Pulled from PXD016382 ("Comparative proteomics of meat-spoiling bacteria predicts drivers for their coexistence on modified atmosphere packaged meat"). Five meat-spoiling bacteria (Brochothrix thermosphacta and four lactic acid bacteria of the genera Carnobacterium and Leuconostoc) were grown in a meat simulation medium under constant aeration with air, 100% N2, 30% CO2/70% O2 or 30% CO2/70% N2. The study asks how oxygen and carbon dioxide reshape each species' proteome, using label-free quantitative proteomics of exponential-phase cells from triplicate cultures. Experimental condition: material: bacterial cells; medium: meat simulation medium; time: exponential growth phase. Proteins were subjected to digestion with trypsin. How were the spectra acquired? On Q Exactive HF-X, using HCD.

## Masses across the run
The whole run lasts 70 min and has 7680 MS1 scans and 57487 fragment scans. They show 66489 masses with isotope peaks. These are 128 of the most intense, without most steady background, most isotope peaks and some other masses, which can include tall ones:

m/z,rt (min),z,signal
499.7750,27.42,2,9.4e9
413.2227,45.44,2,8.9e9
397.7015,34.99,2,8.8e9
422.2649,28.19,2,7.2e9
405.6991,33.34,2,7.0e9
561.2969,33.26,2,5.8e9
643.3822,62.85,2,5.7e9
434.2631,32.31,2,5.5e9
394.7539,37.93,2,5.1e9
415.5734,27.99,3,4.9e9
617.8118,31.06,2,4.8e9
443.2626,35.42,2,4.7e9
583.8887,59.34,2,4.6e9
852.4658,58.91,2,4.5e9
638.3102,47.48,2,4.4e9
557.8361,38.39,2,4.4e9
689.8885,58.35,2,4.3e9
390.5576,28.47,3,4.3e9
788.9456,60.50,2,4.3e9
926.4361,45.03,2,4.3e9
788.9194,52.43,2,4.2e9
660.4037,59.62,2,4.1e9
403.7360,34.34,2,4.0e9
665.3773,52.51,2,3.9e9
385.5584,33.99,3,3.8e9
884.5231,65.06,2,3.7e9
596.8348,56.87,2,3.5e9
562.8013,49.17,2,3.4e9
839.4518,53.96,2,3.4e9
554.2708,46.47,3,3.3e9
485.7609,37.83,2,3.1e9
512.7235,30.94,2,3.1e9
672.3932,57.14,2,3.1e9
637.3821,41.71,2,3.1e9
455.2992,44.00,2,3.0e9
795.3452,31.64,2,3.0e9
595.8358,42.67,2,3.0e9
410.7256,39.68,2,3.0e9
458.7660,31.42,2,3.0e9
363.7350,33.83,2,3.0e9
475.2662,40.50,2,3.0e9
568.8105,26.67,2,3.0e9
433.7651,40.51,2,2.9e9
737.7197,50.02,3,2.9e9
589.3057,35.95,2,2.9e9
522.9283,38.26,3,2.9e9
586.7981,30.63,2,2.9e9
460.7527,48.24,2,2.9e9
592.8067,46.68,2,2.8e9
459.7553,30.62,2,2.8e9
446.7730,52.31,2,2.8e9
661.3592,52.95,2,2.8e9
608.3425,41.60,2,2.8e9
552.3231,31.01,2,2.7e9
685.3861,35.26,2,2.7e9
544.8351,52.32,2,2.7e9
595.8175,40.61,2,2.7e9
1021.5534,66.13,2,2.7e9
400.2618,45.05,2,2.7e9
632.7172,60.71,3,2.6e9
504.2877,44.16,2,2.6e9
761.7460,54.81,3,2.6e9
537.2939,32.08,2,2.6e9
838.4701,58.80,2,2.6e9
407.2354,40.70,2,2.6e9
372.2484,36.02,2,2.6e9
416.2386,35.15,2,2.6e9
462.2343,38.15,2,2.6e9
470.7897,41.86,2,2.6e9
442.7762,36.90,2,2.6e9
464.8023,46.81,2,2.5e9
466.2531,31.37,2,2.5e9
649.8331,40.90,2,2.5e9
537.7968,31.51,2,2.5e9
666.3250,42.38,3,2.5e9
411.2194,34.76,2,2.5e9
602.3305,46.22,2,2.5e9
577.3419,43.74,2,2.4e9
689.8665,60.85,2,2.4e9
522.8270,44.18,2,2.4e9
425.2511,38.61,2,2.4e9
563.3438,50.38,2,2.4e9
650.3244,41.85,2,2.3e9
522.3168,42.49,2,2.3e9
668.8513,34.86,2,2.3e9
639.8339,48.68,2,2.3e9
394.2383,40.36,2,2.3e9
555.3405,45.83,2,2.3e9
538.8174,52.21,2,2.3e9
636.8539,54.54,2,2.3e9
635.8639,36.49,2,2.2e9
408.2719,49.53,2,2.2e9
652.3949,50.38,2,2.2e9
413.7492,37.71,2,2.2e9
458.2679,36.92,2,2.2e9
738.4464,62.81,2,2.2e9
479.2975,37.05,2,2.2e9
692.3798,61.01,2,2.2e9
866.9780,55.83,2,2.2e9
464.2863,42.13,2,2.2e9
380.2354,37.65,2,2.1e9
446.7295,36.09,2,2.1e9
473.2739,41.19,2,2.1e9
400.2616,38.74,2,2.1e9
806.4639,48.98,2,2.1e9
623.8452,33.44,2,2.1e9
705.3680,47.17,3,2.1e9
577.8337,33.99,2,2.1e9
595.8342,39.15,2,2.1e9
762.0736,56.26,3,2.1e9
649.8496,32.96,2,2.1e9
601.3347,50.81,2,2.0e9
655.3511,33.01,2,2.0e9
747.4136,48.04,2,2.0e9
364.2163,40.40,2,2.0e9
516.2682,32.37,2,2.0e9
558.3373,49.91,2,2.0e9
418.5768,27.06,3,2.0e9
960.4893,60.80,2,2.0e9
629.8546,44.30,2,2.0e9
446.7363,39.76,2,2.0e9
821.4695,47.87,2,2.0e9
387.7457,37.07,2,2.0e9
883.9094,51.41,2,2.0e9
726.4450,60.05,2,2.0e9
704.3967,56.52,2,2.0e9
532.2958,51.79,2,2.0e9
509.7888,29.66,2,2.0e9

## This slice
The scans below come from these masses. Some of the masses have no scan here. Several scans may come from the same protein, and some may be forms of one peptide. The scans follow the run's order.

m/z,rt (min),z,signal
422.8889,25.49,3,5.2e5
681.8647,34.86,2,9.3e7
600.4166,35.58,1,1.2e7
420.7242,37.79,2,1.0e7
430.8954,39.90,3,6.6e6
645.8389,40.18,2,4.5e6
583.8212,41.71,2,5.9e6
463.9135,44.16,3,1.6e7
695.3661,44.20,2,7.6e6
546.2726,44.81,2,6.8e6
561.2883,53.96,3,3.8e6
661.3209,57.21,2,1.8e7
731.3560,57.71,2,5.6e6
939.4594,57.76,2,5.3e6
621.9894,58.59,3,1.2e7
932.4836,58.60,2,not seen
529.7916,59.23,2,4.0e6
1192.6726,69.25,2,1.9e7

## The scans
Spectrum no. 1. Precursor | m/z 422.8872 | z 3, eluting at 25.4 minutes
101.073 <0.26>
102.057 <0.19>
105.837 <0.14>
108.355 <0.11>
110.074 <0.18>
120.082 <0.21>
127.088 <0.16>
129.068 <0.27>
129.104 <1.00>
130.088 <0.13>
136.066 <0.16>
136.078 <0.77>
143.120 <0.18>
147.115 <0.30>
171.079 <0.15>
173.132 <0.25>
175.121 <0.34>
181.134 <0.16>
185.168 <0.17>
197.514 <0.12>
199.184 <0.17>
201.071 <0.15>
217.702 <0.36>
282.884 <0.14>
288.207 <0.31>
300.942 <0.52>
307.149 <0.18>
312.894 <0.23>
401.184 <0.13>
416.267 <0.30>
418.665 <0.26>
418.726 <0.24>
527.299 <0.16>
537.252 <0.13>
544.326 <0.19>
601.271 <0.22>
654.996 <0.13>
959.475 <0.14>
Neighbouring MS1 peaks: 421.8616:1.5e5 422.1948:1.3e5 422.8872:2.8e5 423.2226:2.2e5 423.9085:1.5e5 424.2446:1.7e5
First choice: no confident match

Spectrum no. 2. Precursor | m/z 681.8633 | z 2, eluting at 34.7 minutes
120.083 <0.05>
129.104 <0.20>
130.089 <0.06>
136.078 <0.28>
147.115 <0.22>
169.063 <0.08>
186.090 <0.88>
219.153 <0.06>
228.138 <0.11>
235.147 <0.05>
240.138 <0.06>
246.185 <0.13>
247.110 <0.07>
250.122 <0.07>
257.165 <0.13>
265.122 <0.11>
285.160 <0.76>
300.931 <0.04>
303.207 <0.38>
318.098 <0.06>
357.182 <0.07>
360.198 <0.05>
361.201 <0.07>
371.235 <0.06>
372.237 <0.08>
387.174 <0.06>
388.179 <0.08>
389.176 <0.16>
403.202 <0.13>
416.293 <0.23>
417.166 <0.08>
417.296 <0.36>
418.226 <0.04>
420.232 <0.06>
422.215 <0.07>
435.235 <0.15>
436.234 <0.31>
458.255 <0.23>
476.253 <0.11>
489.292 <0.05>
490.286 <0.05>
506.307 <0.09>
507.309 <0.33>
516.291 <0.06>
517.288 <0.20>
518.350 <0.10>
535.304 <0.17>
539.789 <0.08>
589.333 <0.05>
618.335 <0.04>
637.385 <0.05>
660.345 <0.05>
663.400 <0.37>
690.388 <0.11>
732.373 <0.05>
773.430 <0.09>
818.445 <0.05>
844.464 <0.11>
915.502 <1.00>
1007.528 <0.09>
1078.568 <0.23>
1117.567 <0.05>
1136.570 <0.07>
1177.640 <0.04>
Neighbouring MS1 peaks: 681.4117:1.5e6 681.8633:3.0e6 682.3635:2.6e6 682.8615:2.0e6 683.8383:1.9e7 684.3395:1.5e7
First choice: ANVYPQTLSGGQK 0.99
From: Amino acid ABC transporter ATP-binding protein (artR, A0A1D2K1V2)
Ions assigned: y1 = 147.115 | y5 = 476.253 | y6 = 589.333 | y7 = 690.388 | y8 = 818.445 | y9 = 915.502 | y9^2 = 458.255 | y10 = 1078.568 | y10^2 = 539.789 | y11 = 1177.640 | b2 = 186.090 | b3 = 285.160 | y1-H2O = 129.104 | y1-NH3 = 130.089 | b2-NH3 = 169.063 | a3 = 257.165 | int. VYP = 360.198 | immonium Y = 136.078

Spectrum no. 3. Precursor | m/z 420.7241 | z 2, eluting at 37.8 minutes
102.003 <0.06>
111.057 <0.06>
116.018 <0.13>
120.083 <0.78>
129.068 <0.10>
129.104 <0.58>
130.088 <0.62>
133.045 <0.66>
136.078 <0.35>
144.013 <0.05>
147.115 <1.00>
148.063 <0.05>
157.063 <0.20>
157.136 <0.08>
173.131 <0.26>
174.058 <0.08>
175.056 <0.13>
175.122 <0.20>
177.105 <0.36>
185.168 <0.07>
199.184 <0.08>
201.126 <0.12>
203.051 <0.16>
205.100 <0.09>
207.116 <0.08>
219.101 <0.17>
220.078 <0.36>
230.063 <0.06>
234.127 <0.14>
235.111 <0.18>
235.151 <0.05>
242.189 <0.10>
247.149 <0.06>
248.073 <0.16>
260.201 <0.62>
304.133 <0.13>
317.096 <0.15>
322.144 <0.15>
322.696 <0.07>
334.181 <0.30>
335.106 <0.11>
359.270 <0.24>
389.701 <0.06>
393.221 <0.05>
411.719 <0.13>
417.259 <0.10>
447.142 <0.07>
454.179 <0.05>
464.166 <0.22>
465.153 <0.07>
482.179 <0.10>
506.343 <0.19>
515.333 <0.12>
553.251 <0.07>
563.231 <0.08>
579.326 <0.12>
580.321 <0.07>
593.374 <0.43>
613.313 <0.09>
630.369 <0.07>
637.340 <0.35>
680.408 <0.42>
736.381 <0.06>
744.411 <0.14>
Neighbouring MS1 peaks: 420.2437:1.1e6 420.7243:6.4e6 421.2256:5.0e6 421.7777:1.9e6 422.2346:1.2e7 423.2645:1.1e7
First choice: C(cam)SSFVIK 0.99
From: Putative NAD(FAD) dehydrogenase (BTBSAS_230032, A0A2X0QJ05)
Ions assigned: y1 = 147.115 | y2 = 260.201 | y3 = 359.270 | y4 = 506.343 | y5 = 593.374 | y6 = 680.408 | b2 = 248.073 | b3 = 335.106 | b4 = 482.179 | y1-H2O = 129.104 | y1-NH3 = 130.088 | y2-H2O = 242.189 | b2-H2O = 230.063 | b3-H2O = 317.096 | b4-H2O = 464.166 | b5-H2O = 563.231 | a1 = 133.045 | a2 = 220.078 | a4 = 454.179 | precursor-H2O^2 = 411.719 | int. SF-CO = 207.116 | int. SF = 235.111 | int. FV = 247.149 | int. SSF-H2O = 304.133 | int. SSF = 322.144 | int. SFV = 334.181 | immonium F = 120.083

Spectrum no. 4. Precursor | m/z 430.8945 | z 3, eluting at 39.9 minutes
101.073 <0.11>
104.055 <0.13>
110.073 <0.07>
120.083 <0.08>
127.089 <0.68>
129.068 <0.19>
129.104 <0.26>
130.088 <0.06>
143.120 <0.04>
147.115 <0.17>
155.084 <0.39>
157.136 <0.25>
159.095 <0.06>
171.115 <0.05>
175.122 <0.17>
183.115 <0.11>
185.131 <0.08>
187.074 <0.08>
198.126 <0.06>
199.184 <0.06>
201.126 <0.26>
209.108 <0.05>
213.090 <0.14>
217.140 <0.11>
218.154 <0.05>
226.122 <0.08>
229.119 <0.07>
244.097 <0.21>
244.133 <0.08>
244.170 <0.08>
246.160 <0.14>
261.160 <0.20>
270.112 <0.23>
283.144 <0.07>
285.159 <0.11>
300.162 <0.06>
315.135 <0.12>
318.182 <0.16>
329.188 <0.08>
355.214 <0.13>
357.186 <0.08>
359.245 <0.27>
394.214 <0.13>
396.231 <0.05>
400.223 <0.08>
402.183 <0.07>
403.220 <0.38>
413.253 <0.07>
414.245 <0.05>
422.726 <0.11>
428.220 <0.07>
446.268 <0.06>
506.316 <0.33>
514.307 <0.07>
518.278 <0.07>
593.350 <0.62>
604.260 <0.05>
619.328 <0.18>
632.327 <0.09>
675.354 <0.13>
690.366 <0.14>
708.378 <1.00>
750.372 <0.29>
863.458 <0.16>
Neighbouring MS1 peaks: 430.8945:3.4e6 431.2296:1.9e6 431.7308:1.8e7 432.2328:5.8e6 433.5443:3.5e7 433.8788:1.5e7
First choice: AGADIIMTYHAK 0.99
From: Delta-aminolevulinic acid dehydratase (hemB, A0A291KIZ4)
Ions assigned: y1 = 147.115 | y2 = 218.154 | y3 = 355.214 | y4 = 518.278 | y5 = 619.328 | y6 = 750.372 | y7 = 863.458 | b2 = 129.068 | b4 = 315.135 | b5 = 428.220 | y1-H2O = 129.104 | y1-NH3 = 130.088 | y2-NH3 = 201.126 | a2 = 101.073 | a5 = 400.223 | int. GAD = 244.097 | int. ADI = 300.162 | int. TYH = 402.183 | immonium M = 104.055 | immonium H = 110.073
Probably co-isolated: GPDSFLAR (2+), giving b2 = 155.084 | y1 = 175.122 | y2 = 246.160 | b3 = 270.112 | y3 = 359.245 | y4 = 506.316 | y5 = 593.350 | y6 = 708.378

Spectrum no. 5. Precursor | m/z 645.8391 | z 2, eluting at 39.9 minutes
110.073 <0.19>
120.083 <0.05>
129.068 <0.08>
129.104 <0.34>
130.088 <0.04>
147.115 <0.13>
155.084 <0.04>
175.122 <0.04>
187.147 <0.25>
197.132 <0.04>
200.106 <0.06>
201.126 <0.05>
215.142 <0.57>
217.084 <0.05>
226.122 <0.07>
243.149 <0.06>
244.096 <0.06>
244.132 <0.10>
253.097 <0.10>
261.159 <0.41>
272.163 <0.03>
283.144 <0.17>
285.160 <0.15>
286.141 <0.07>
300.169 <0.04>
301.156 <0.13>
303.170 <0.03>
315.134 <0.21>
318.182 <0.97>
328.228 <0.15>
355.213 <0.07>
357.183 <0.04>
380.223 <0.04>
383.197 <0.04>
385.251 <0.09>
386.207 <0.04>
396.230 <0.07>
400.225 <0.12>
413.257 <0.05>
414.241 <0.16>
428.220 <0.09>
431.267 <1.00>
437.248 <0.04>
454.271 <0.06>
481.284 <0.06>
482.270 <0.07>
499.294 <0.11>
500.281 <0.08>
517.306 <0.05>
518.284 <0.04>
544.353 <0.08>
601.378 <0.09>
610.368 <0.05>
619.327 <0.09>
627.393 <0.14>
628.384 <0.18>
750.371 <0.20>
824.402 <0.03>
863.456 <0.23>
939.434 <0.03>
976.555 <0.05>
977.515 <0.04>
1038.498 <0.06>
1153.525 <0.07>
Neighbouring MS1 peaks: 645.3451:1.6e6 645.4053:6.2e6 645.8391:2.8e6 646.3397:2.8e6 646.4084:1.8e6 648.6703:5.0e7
Same neutral mass as scan 4, at another charge and at about the same time. Recurring here: that scan's b4, b5, y1, y3, y4, y5, y6 and y7.
First choice: AGADIIMTYHAK 0.99
From: Delta-aminolevulinic acid dehydratase (hemB, A0A291KIZ4)
Ions assigned: y1 = 147.115 | y3 = 355.213 | y4 = 518.284 | y5 = 619.327 | y6 = 750.371 | y7 = 863.456 | b2 = 129.068 | b3 = 200.106 | b4 = 315.134 | b5 = 428.220 | y1-H2O = 129.104 | y1-NH3 = 130.088 | y2-NH3 = 201.126 | a5 = 400.225 | immonium H = 110.073

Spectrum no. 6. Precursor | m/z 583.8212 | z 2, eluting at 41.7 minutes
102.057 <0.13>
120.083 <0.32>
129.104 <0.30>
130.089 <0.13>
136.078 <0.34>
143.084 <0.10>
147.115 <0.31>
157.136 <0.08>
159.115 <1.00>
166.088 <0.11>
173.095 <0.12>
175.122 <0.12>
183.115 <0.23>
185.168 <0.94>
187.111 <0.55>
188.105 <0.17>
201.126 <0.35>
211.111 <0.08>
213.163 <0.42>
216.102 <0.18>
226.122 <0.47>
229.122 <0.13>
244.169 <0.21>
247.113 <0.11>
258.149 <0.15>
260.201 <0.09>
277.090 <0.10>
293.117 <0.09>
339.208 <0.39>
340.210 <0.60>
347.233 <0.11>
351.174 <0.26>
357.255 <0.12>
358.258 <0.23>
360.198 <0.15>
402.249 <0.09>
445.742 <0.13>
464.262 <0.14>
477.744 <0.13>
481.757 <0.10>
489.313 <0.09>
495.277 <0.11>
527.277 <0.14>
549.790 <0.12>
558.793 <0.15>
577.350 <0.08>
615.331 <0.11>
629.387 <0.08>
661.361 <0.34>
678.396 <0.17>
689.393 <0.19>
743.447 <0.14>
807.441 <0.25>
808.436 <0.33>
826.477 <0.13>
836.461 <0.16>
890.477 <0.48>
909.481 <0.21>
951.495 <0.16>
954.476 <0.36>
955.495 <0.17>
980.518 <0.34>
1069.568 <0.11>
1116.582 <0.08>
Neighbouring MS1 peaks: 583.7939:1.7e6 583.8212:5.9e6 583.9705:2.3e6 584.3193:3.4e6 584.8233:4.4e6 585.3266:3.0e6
First choice: IVM(ox)ETLLGM(ox)K 0.99
From: Delta-aminolevulinic acid dehydratase (hemB, A0A291KIZ4)
Ions assigned: y1 = 147.115 | y3 = 351.174 | y4 = 464.262 | y5 = 577.350 | y6 = 678.396 | y7 = 807.441 | y8 = 954.476 | y8^2 = 477.744 | y9^2 = 527.277 | b2 = 213.163 | b3 = 360.198 | y1-H2O = 129.104 | y1-NH3 = 130.089 | y8-CH4SO = 890.477 | y8-CH4SO^2 = 445.742 | y9-CH4SO^2 = 495.277 | a2 = 185.168 | immonium E = 102.057
Probably co-isolated: SVATFGDSAALK (2+), giving b2 = 187.111 | b3 = 258.149 | y2 = 260.201 | y5 = 489.313 | y7 = 661.361 | y8 = 808.436 | y9 = 909.481 | y10 = 980.518

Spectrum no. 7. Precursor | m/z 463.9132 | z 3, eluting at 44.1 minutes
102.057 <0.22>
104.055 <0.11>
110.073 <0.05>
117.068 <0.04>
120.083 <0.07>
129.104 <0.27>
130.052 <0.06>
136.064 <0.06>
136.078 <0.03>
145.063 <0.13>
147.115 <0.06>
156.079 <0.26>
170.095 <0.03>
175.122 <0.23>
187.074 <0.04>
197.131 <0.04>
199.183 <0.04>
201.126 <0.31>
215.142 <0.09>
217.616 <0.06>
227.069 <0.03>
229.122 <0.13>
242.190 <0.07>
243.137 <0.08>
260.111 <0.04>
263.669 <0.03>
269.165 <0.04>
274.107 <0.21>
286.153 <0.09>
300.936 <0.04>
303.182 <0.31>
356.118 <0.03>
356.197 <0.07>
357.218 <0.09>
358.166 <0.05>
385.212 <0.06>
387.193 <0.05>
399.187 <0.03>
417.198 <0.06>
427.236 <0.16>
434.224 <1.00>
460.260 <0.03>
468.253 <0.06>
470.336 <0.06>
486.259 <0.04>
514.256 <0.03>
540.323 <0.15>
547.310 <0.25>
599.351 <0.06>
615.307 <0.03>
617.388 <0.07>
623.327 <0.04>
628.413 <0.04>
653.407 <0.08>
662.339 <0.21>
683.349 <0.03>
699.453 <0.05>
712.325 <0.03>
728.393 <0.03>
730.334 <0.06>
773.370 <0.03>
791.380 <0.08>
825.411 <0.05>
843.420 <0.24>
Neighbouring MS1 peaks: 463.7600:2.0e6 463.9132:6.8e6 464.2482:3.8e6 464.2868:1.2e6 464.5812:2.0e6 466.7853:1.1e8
First choice: LKDLEEDIMQR 0.98
From: Putative NAD(FAD) dehydrogenase (BTBSAS_230032, A0A2X0QJ05)
Ions assigned: y1 = 175.122 | y2 = 303.182 | y3 = 434.224 | y3^2 = 217.616 | y4 = 547.310 | y5 = 662.339 | y6 = 791.380 | b2 = 242.190 | b3 = 357.218 | b5 = 599.351 | b6 = 728.393 | b7 = 843.420 | y2-NH3 = 286.153 | y3-NH3 = 417.198 | y6-H2O = 773.370 | y6-H2O^2 = 387.193 | b7-H2O = 825.411 | int. DL-CO = 201.126 | int. LE-CO = 215.142 | int. DL = 229.122 | int. LE = 243.137 | int. MQ = 260.111 | int. DLE = 358.166 | immonium E = 102.057 | immonium M = 104.055

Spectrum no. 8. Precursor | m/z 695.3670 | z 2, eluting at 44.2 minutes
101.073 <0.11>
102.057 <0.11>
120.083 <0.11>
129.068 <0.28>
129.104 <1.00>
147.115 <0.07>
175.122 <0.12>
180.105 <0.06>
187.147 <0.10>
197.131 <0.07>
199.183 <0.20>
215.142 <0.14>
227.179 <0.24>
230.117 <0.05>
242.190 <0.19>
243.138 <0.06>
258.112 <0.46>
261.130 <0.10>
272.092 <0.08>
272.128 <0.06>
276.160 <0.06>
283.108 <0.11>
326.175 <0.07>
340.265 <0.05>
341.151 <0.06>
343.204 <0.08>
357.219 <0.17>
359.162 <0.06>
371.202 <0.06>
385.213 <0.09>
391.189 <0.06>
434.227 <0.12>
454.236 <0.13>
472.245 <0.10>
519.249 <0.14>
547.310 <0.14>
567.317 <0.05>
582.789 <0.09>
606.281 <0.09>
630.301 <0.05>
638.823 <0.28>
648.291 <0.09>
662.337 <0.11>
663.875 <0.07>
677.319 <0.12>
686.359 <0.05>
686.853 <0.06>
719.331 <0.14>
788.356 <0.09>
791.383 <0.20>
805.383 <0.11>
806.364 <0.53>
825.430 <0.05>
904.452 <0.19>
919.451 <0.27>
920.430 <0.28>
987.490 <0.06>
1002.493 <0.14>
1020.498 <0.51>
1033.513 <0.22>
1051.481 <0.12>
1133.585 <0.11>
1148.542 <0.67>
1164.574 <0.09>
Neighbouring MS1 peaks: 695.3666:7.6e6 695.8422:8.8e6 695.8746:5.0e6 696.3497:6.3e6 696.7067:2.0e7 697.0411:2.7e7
Same neutral mass as scan 7, in a different charge state and at about the same time. Shared peaks include scan 7's b2, b3, y1, y3, y4, y5 and y6.
First choice: LKDLEEDIMQR 0.99
From: Putative NAD(FAD) dehydrogenase (BTBSAS_230032, A0A2X0QJ05)
Ions assigned: y1 = 175.122 | y3 = 434.227 | y4 = 547.310 | y5 = 662.337 | y6 = 791.383 | y7 = 920.430 | y8 = 1033.513 | y9 = 1148.542 | y10^2 = 638.823 | b2 = 242.190 | b3 = 357.219 | precursor-H2O^2 = 686.359 | precursor-NH3^2 = 686.853 | immonium Q = 101.073 | immonium E = 102.057
Probably co-isolated: GAEITISAEGADEK (2+), giving b2 = 129.068 | y1 = 147.115 | b3 = 258.112 | y2 = 276.160 | y3 = 391.189 | b5 = 472.245 | y5 = 519.249 | y6 = 648.291 | y7 = 719.331 | y8 = 806.364 | y9 = 919.451 | y10 = 1020.498 | y11 = 1133.585

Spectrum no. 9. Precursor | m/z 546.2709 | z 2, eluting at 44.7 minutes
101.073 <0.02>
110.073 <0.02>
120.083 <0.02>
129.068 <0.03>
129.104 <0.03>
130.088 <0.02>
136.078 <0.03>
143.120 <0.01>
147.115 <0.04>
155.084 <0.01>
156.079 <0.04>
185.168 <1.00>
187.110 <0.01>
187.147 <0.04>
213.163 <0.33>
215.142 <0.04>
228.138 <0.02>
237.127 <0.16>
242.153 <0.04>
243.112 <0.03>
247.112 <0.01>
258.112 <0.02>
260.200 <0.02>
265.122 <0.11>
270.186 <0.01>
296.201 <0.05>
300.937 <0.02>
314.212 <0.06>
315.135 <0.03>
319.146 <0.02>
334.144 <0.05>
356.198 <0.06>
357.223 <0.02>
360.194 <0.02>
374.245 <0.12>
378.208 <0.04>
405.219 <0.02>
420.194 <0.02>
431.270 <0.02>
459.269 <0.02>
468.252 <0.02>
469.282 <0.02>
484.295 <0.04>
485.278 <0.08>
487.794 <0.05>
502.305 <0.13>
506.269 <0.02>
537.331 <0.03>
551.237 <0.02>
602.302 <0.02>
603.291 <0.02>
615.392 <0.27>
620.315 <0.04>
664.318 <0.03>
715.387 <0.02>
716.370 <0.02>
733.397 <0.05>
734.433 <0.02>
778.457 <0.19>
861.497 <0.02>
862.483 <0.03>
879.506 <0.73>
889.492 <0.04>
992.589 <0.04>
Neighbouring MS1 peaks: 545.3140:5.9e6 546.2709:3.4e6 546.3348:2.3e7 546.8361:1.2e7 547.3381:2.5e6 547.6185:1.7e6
Compared with scan 4, the neutral mass is about 199.13 Da lighter. Shared peaks include that scan's b2 and b4. Shifted by that mass: that scan's y3 to 156.079 (y1 here), y4 to 319.146 (y2 here), y5 to 420.194 (y3 here), y6 to 551.237 (y4 here), y7 to 664.318 (y5 here).
First choice: AGADIIMTYH 0.90
From: Delta-aminolevulinic acid dehydratase (hemB, A0A291KIZ4)
Ions assigned: y1 = 156.079 | y2 = 319.146 | y3 = 420.194 | y4 = 551.237 | y5 = 664.318 | b2 = 129.068 | b4 = 315.135 | a2 = 101.073 | immonium H = 110.073 | immonium Y = 136.078

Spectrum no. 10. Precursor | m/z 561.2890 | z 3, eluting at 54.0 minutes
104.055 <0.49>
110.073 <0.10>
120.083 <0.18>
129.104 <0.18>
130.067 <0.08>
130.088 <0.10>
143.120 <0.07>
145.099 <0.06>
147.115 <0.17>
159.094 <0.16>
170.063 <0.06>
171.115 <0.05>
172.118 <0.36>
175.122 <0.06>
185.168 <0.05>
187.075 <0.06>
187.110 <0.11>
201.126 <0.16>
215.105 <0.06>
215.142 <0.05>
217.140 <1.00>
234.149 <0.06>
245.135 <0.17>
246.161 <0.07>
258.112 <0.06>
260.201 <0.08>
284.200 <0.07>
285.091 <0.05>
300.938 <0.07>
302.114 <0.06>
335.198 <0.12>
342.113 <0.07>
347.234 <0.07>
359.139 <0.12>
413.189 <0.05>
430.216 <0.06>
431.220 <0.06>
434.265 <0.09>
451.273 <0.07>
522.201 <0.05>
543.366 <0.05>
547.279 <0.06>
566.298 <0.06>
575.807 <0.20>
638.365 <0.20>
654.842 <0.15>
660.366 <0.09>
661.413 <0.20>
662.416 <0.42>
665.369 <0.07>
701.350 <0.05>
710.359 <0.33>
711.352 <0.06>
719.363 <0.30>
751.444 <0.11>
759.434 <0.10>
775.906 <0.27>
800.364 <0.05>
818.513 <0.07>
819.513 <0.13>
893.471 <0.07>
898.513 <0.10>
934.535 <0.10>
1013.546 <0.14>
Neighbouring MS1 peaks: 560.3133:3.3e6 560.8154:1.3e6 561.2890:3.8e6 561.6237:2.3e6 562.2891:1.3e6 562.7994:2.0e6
First choice: MLEGTHDFLGFSSLK 0.99
From: tRNA pseudouridine synthase A (truA, A0A1D2L4Q8)
Ions assigned: y1 = 147.115 | y2 = 260.201 | y3 = 347.234 | y4 = 434.265 | y6 = 638.365 | y7 = 751.444 | y8 = 898.513 | y9 = 1013.546 | y10^2 = 575.807 | y12^2 = 654.842 | y13^2 = 719.363 | y14^2 = 775.906 | b2 = 245.135 | y1-H2O = 129.104 | y1-NH3 = 130.088 | y13-H2O^2 = 710.359 | b4-H2O = 413.189 | a2 = 217.140 | int. LG-CO = 143.120 | int. LG = 171.115 | int. EG = 187.075 | int. SL = 201.126 | immonium M = 104.055 | immonium H = 110.073 | immonium F = 120.083

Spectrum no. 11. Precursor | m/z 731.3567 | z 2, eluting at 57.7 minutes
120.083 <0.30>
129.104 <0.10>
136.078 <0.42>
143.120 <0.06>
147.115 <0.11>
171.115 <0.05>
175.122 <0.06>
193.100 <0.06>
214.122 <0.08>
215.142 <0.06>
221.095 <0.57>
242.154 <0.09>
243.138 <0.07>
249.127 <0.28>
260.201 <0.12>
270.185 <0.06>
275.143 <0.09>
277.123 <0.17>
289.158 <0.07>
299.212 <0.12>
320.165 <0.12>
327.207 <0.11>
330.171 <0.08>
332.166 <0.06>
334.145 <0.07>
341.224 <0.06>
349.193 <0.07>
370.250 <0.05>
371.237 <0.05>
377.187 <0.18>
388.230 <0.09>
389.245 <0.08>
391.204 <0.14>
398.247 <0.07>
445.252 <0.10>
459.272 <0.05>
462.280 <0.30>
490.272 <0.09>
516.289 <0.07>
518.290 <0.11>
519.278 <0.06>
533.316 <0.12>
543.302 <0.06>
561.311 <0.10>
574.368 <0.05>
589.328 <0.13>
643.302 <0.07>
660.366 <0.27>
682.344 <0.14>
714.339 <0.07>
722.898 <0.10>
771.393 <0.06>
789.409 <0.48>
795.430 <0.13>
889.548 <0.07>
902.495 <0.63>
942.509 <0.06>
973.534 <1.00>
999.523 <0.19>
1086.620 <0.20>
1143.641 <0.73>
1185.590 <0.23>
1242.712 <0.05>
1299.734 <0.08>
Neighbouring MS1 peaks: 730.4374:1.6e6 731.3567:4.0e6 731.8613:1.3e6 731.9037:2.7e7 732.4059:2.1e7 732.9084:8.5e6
First choice: FEGEGFLYNMVR 0.99
From: tRNA pseudouridine synthase A (truA, A0A1D2L4Q8)
Ions assigned: y1 = 175.122 | y4 = 519.278 | y5 = 682.344 | y6 = 795.430 | y7 = 942.509 | y8 = 999.523 | y10 = 1185.590 | b2 = 277.123 | b3 = 334.145 | a2 = 249.127 | int. LYN = 391.204 | immonium F = 120.083 | immonium Y = 136.078
Probably co-isolated: YGVGLAIEAAEELK (2+), giving y1 = 147.115 | b2 = 221.095 | y2 = 260.201 | b3 = 320.165 | b4 = 377.187 | y3 = 389.245 | b5 = 490.272 | y4 = 518.290 | b6 = 561.311 | y5 = 589.328 | y6 = 660.366 | y7 = 789.409 | y8 = 902.495 | y9 = 973.534 | y10 = 1086.620 | y11 = 1143.641 | y12 = 1242.712 | y13 = 1299.734

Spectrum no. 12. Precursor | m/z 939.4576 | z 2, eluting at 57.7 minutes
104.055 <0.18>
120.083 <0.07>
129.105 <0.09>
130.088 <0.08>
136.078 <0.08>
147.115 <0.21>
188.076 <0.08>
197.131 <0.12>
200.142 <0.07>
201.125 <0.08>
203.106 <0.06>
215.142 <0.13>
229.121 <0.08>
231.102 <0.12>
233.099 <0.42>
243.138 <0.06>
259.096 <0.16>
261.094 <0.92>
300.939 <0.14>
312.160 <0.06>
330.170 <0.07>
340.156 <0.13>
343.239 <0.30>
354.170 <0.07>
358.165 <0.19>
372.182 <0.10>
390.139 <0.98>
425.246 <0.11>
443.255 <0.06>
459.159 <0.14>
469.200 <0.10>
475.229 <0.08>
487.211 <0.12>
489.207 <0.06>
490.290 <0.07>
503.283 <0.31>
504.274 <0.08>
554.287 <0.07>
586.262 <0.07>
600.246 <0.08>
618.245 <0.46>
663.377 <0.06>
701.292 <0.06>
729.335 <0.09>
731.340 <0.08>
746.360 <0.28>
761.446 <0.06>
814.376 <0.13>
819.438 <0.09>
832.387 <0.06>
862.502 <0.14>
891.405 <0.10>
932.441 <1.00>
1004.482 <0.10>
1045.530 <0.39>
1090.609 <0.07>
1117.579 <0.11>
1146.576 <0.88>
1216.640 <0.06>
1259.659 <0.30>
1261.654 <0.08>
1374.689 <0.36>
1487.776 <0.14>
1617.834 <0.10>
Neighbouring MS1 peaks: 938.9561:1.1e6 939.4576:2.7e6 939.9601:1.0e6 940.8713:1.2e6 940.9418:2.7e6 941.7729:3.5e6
First choice: MEELDITIWQDC(cam)PVK via the M+1 peak 0.99
From: Putative NAD(FAD) dehydrogenase (BTBSAS_230032, A0A2X0QJ05)
Ions assigned: y1 = 147.115 | y3 = 343.239 | y6 = 746.360 | y7 = 932.441 | y8 = 1045.530 | y9 = 1146.576 | y10 = 1259.659 | y11 = 1374.689 | y12 = 1487.776 | b2 = 261.094 | b3 = 390.139 | b6 = 731.340 | b7 = 832.387 | y1-H2O = 129.105 | y1-NH3 = 130.088 | y6-NH3 = 729.335 | b5-H2O = 600.246 | b7-H2O = 814.376 | a2 = 233.099 | int. PV = 197.131 | int. LD-CO = 201.125 | int. IT = 215.142 | int. LD = 229.121 | int. EE-CO = 231.102 | int. EL = 243.138 | int. EE = 259.096 | int. DIT-H2O = 312.160 | int. DIT = 330.170 | int. ELD-H2O = 340.156 | int. EEL-H2O = 354.170 | int. ELD = 358.165 | int. EEL = 372.182 | int. LDIT = 443.255 | int. EELD = 487.211 | immonium M = 104.055

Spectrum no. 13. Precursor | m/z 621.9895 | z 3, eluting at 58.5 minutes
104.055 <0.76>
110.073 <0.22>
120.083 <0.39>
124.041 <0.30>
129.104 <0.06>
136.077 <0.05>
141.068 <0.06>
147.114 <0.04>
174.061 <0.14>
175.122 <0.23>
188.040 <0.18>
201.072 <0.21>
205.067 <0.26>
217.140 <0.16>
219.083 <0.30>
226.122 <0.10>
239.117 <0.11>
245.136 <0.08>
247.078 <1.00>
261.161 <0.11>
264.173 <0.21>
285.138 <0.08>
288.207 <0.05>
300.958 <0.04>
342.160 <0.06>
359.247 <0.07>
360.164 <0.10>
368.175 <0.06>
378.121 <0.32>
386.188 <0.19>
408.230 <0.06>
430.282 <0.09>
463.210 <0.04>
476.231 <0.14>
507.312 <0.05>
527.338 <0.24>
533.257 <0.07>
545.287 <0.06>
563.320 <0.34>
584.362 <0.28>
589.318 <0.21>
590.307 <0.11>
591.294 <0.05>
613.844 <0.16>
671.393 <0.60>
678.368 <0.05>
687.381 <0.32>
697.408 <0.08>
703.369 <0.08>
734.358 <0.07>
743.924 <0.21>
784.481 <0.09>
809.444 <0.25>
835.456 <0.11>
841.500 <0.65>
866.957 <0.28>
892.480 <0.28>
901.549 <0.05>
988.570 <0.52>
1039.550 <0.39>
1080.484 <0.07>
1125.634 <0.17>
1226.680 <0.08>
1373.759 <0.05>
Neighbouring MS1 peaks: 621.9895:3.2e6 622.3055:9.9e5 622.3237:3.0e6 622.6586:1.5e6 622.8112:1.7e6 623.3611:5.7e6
First choice: MDMIFTHFGISGPAALR 0.99
From: Putative NAD(FAD) dehydrogenase (BTBSAS_230032, A0A2X0QJ05)
Ions assigned: y1 = 175.122 | y2 = 288.207 | y3 = 359.247 | y4 = 430.282 | y5 = 527.338 | y5^2 = 264.173 | y6 = 584.362 | y7 = 671.393 | y8 = 784.481 | y9 = 841.500 | y10 = 988.570 | y11 = 1125.634 | y11^2 = 563.320 | y12 = 1226.680 | y12^2 = 613.844 | y13 = 1373.759 | y13^2 = 687.381 | y14^2 = 743.924 | y15^2 = 809.444 | y16^2 = 866.957 | b2 = 247.078 | b3 = 378.121 | b9 = 1080.484 | a2 = 219.083 | int. MI-CO = 217.140 | int. GPA = 226.122 | int. TH = 239.117 | int. MI = 245.136 | int. HF = 285.138 | int. HFG = 342.160 | int. DMI = 360.164 | int. FTH-H2O = 368.175 | int. FTH = 386.188 | int. FTHF = 533.257 | immonium M = 104.055 | immonium H = 110.073 | immonium F = 120.083
Probably co-isolated: GM(ox)FGFVIWDR (2+), giving b2 = 205.067 | y3 = 476.231 | y4 = 589.318 | y6 = 835.456 | y7 = 892.480 | y8 = 1039.550

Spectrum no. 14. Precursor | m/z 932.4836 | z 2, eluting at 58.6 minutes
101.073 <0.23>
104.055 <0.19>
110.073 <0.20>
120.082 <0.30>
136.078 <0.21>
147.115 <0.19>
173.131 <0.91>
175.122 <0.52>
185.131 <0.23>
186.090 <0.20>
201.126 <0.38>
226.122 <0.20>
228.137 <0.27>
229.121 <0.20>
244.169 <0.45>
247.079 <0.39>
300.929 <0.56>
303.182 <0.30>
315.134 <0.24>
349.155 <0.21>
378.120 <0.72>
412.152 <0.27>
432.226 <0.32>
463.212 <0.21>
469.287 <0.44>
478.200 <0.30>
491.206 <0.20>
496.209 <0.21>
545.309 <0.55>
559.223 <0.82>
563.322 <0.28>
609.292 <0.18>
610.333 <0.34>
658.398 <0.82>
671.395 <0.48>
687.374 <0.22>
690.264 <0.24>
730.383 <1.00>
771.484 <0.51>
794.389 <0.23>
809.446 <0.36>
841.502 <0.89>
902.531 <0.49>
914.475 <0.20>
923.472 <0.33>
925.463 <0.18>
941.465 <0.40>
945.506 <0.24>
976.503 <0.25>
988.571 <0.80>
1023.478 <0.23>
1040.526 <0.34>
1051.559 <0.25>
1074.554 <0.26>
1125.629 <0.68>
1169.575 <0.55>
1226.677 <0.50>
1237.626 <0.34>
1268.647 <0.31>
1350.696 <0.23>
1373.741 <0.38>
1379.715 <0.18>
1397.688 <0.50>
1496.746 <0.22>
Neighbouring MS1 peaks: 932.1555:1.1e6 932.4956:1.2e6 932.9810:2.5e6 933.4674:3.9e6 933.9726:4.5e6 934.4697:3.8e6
Same neutral mass as scan 13, at another charge and at about the same time. Shared peaks include scan 13's y9, y10, y11, y11^2, y12, y13, y13^2 and y15^2.
First choice: MDMIFTHFGISGPAALR 0.99
From: Putative NAD(FAD) dehydrogenase (BTBSAS_230032, A0A2X0QJ05)
Ions assigned: y1 = 175.122 | y7 = 671.395 | y9 = 841.502 | y10 = 988.571 | y11 = 1125.629 | y11^2 = 563.322 | y12 = 1226.677 | y13 = 1373.741 | y13^2 = 687.374 | y15^2 = 809.446 | b2 = 247.079 | b3 = 378.120 | b4 = 491.206 | a4 = 463.212 | precursor-H2O^2 = 923.472 | int. GPA = 226.122 | immonium M = 104.055 | immonium H = 110.073 | immonium F = 120.082
Probably co-isolated: GNPTVEVEVFTEAGGFGR (2+), giving y8 = 794.389 | y9 = 941.465 | y10 = 1040.526 | y11 = 1169.575 | y12 = 1268.647 | y13 = 1397.688

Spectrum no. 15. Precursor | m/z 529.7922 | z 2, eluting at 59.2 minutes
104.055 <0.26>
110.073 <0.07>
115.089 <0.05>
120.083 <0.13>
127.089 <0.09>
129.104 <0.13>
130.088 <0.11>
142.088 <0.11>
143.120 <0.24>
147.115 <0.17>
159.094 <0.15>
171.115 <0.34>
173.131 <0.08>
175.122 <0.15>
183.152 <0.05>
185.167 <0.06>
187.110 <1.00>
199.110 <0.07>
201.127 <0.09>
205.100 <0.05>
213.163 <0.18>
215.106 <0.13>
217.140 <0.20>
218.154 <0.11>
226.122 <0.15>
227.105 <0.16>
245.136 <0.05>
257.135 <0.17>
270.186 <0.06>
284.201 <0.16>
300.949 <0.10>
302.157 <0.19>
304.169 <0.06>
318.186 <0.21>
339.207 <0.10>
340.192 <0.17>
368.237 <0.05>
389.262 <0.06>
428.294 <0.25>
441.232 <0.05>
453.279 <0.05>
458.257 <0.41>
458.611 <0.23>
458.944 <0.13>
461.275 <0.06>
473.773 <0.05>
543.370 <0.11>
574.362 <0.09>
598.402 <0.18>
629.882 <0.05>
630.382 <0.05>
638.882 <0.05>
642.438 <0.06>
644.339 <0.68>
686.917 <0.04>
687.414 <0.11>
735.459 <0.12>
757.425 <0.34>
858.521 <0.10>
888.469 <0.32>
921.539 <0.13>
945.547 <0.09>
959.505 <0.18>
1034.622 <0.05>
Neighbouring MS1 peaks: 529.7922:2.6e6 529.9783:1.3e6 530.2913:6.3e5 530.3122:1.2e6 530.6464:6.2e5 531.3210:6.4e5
First choice: VAMIWPWR 0.99
From: DUF1453 domain-containing protein (CNY62_12715, A0A1D2LKC1)
Ions assigned: y1 = 175.122 | y3 = 458.257 | y4 = 644.339 | y5 = 757.425 | y6 = 888.469 | y7 = 959.505 | b2 = 171.115 | b3 = 302.157 | y3-NH3 = 441.232 | a2 = 143.120 | immonium M = 104.055 | immonium W = 159.094

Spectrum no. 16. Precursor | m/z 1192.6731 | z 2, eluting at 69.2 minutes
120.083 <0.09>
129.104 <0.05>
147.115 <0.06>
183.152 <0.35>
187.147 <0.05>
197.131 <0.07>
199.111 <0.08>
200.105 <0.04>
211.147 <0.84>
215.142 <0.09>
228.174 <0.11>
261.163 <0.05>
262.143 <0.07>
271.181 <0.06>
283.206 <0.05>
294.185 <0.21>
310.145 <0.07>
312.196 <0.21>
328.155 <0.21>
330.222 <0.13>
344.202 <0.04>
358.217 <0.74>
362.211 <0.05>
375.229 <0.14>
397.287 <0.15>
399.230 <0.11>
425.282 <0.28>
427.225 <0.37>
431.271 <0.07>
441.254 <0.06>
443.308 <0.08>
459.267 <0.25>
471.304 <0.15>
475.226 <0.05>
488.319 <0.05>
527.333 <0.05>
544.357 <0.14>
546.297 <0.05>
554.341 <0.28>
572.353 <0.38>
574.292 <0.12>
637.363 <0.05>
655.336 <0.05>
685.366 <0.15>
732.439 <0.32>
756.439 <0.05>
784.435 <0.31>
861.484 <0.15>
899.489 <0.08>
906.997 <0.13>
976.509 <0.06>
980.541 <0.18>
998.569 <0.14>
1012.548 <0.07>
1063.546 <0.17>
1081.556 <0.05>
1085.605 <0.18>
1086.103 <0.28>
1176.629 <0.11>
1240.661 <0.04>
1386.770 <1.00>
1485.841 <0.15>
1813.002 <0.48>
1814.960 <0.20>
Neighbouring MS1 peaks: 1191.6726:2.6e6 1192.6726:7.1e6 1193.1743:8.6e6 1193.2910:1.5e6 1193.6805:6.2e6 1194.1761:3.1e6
First choice: ITPLFPTEVPILSDEPFILDK 0.99
From: Putative NAD(FAD) dehydrogenase (BTBSAS_230032, A0A2X0QJ05)
Ions assigned: y1 = 147.115 | y2 = 262.143 | y3 = 375.229 | y4 = 488.319 | y6 = 732.439 | y7 = 861.484 | y8 = 976.509 | y9 = 1063.546 | y10 = 1176.629 | y12 = 1386.770 | y13 = 1485.841 | y16 = 1813.002 | y16^2 = 906.997 | y17^2 = 980.541 | y19^2 = 1085.605 | b2 = 215.142 | b3 = 312.196 | b4 = 425.282 | b5 = 572.353 | b9 = 998.569 | y1-H2O = 129.104 | b2-H2O = 197.131 | b3-H2O = 294.185 | b5-H2O = 554.341 | a2 = 187.147 | a4 = 397.287 | a5 = 544.357 | int. PL-CO = 183.152 | int. TP = 199.111 | int. PL = 211.147 | int. LF = 261.163 | int. PTE-H2O = 310.145 | int. PTE = 328.155 | int. PLF = 358.217 | int. PTEV = 427.225 | int. TPLF = 459.267 | int. PFIL = 471.304 | int. FPTE = 475.226 | int. PTEVPI = 637.363 | int. PILSDE = 655.336 | int. PLFPTE = 685.366 | immonium F = 120.083 | y19^2 iso1 = 1086.103

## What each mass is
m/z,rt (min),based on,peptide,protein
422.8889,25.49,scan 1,unassigned,-
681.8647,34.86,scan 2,ANVYPQTLSGGQK,artR
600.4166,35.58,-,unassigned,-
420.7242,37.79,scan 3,C(cam)SSFVIK,Putative NAD(FAD) dehydrogenase (A0A2X0QJ05)
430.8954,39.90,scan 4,AGADIIMTYHAK,hemB
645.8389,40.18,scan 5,AGADIIMTYHAK,hemB
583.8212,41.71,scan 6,IVM(ox)ETLLGM(ox)K,hemB
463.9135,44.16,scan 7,LKDLEEDIMQR,Putative NAD(FAD) dehydrogenase (A0A2X0QJ05)
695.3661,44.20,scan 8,LKDLEEDIMQR,Putative NAD(FAD) dehydrogenase (A0A2X0QJ05)
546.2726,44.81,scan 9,AGADIIMTYH,hemB
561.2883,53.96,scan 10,MLEGTHDFLGFSSLK,truA
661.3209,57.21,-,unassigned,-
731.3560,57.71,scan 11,FEGEGFLYNMVR,truA
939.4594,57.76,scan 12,MEELDITIWQDC(cam)PVK via the M+1 peak,Putative NAD(FAD) dehydrogenase (A0A2X0QJ05)
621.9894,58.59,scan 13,MDMIFTHFGISGPAALR,Putative NAD(FAD) dehydrogenase (A0A2X0QJ05)
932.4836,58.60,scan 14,MDMIFTHFGISGPAALR,Putative NAD(FAD) dehydrogenase (A0A2X0QJ05)
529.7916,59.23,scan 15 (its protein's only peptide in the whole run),VAMIWPWR,DUF1453 domain-containing protein (A0A1D2LKC1) (rests on one peptide)
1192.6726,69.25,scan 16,ITPLFPTEVPILSDEPFILDK,Putative NAD(FAD) dehydrogenase (A0A2X0QJ05)

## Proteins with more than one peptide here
- Scans 3, 7, 8, 12, 13, 14 and 16: 5 peptides of Putative NAD(FAD) dehydrogenase (BTBSAS_230032, A0A2X0QJ05). These scans cover residues 121-135, 189-209, 236-259 and 281-291 of its 432 residues.
- Scans 4, 5, 6 and 9: 3 peptides of Delta-aminolevulinic acid dehydratase (hemB, A0A291KIZ4). These scans cover residues 299-308 and 310-321 of its 330 residues.
- Scans 10 and 11: 2 peptides of tRNA pseudouridine synthase A (truA, A0A1D2L4Q8). These scans cover residues 147-161 and 187-198 of its 246 residues.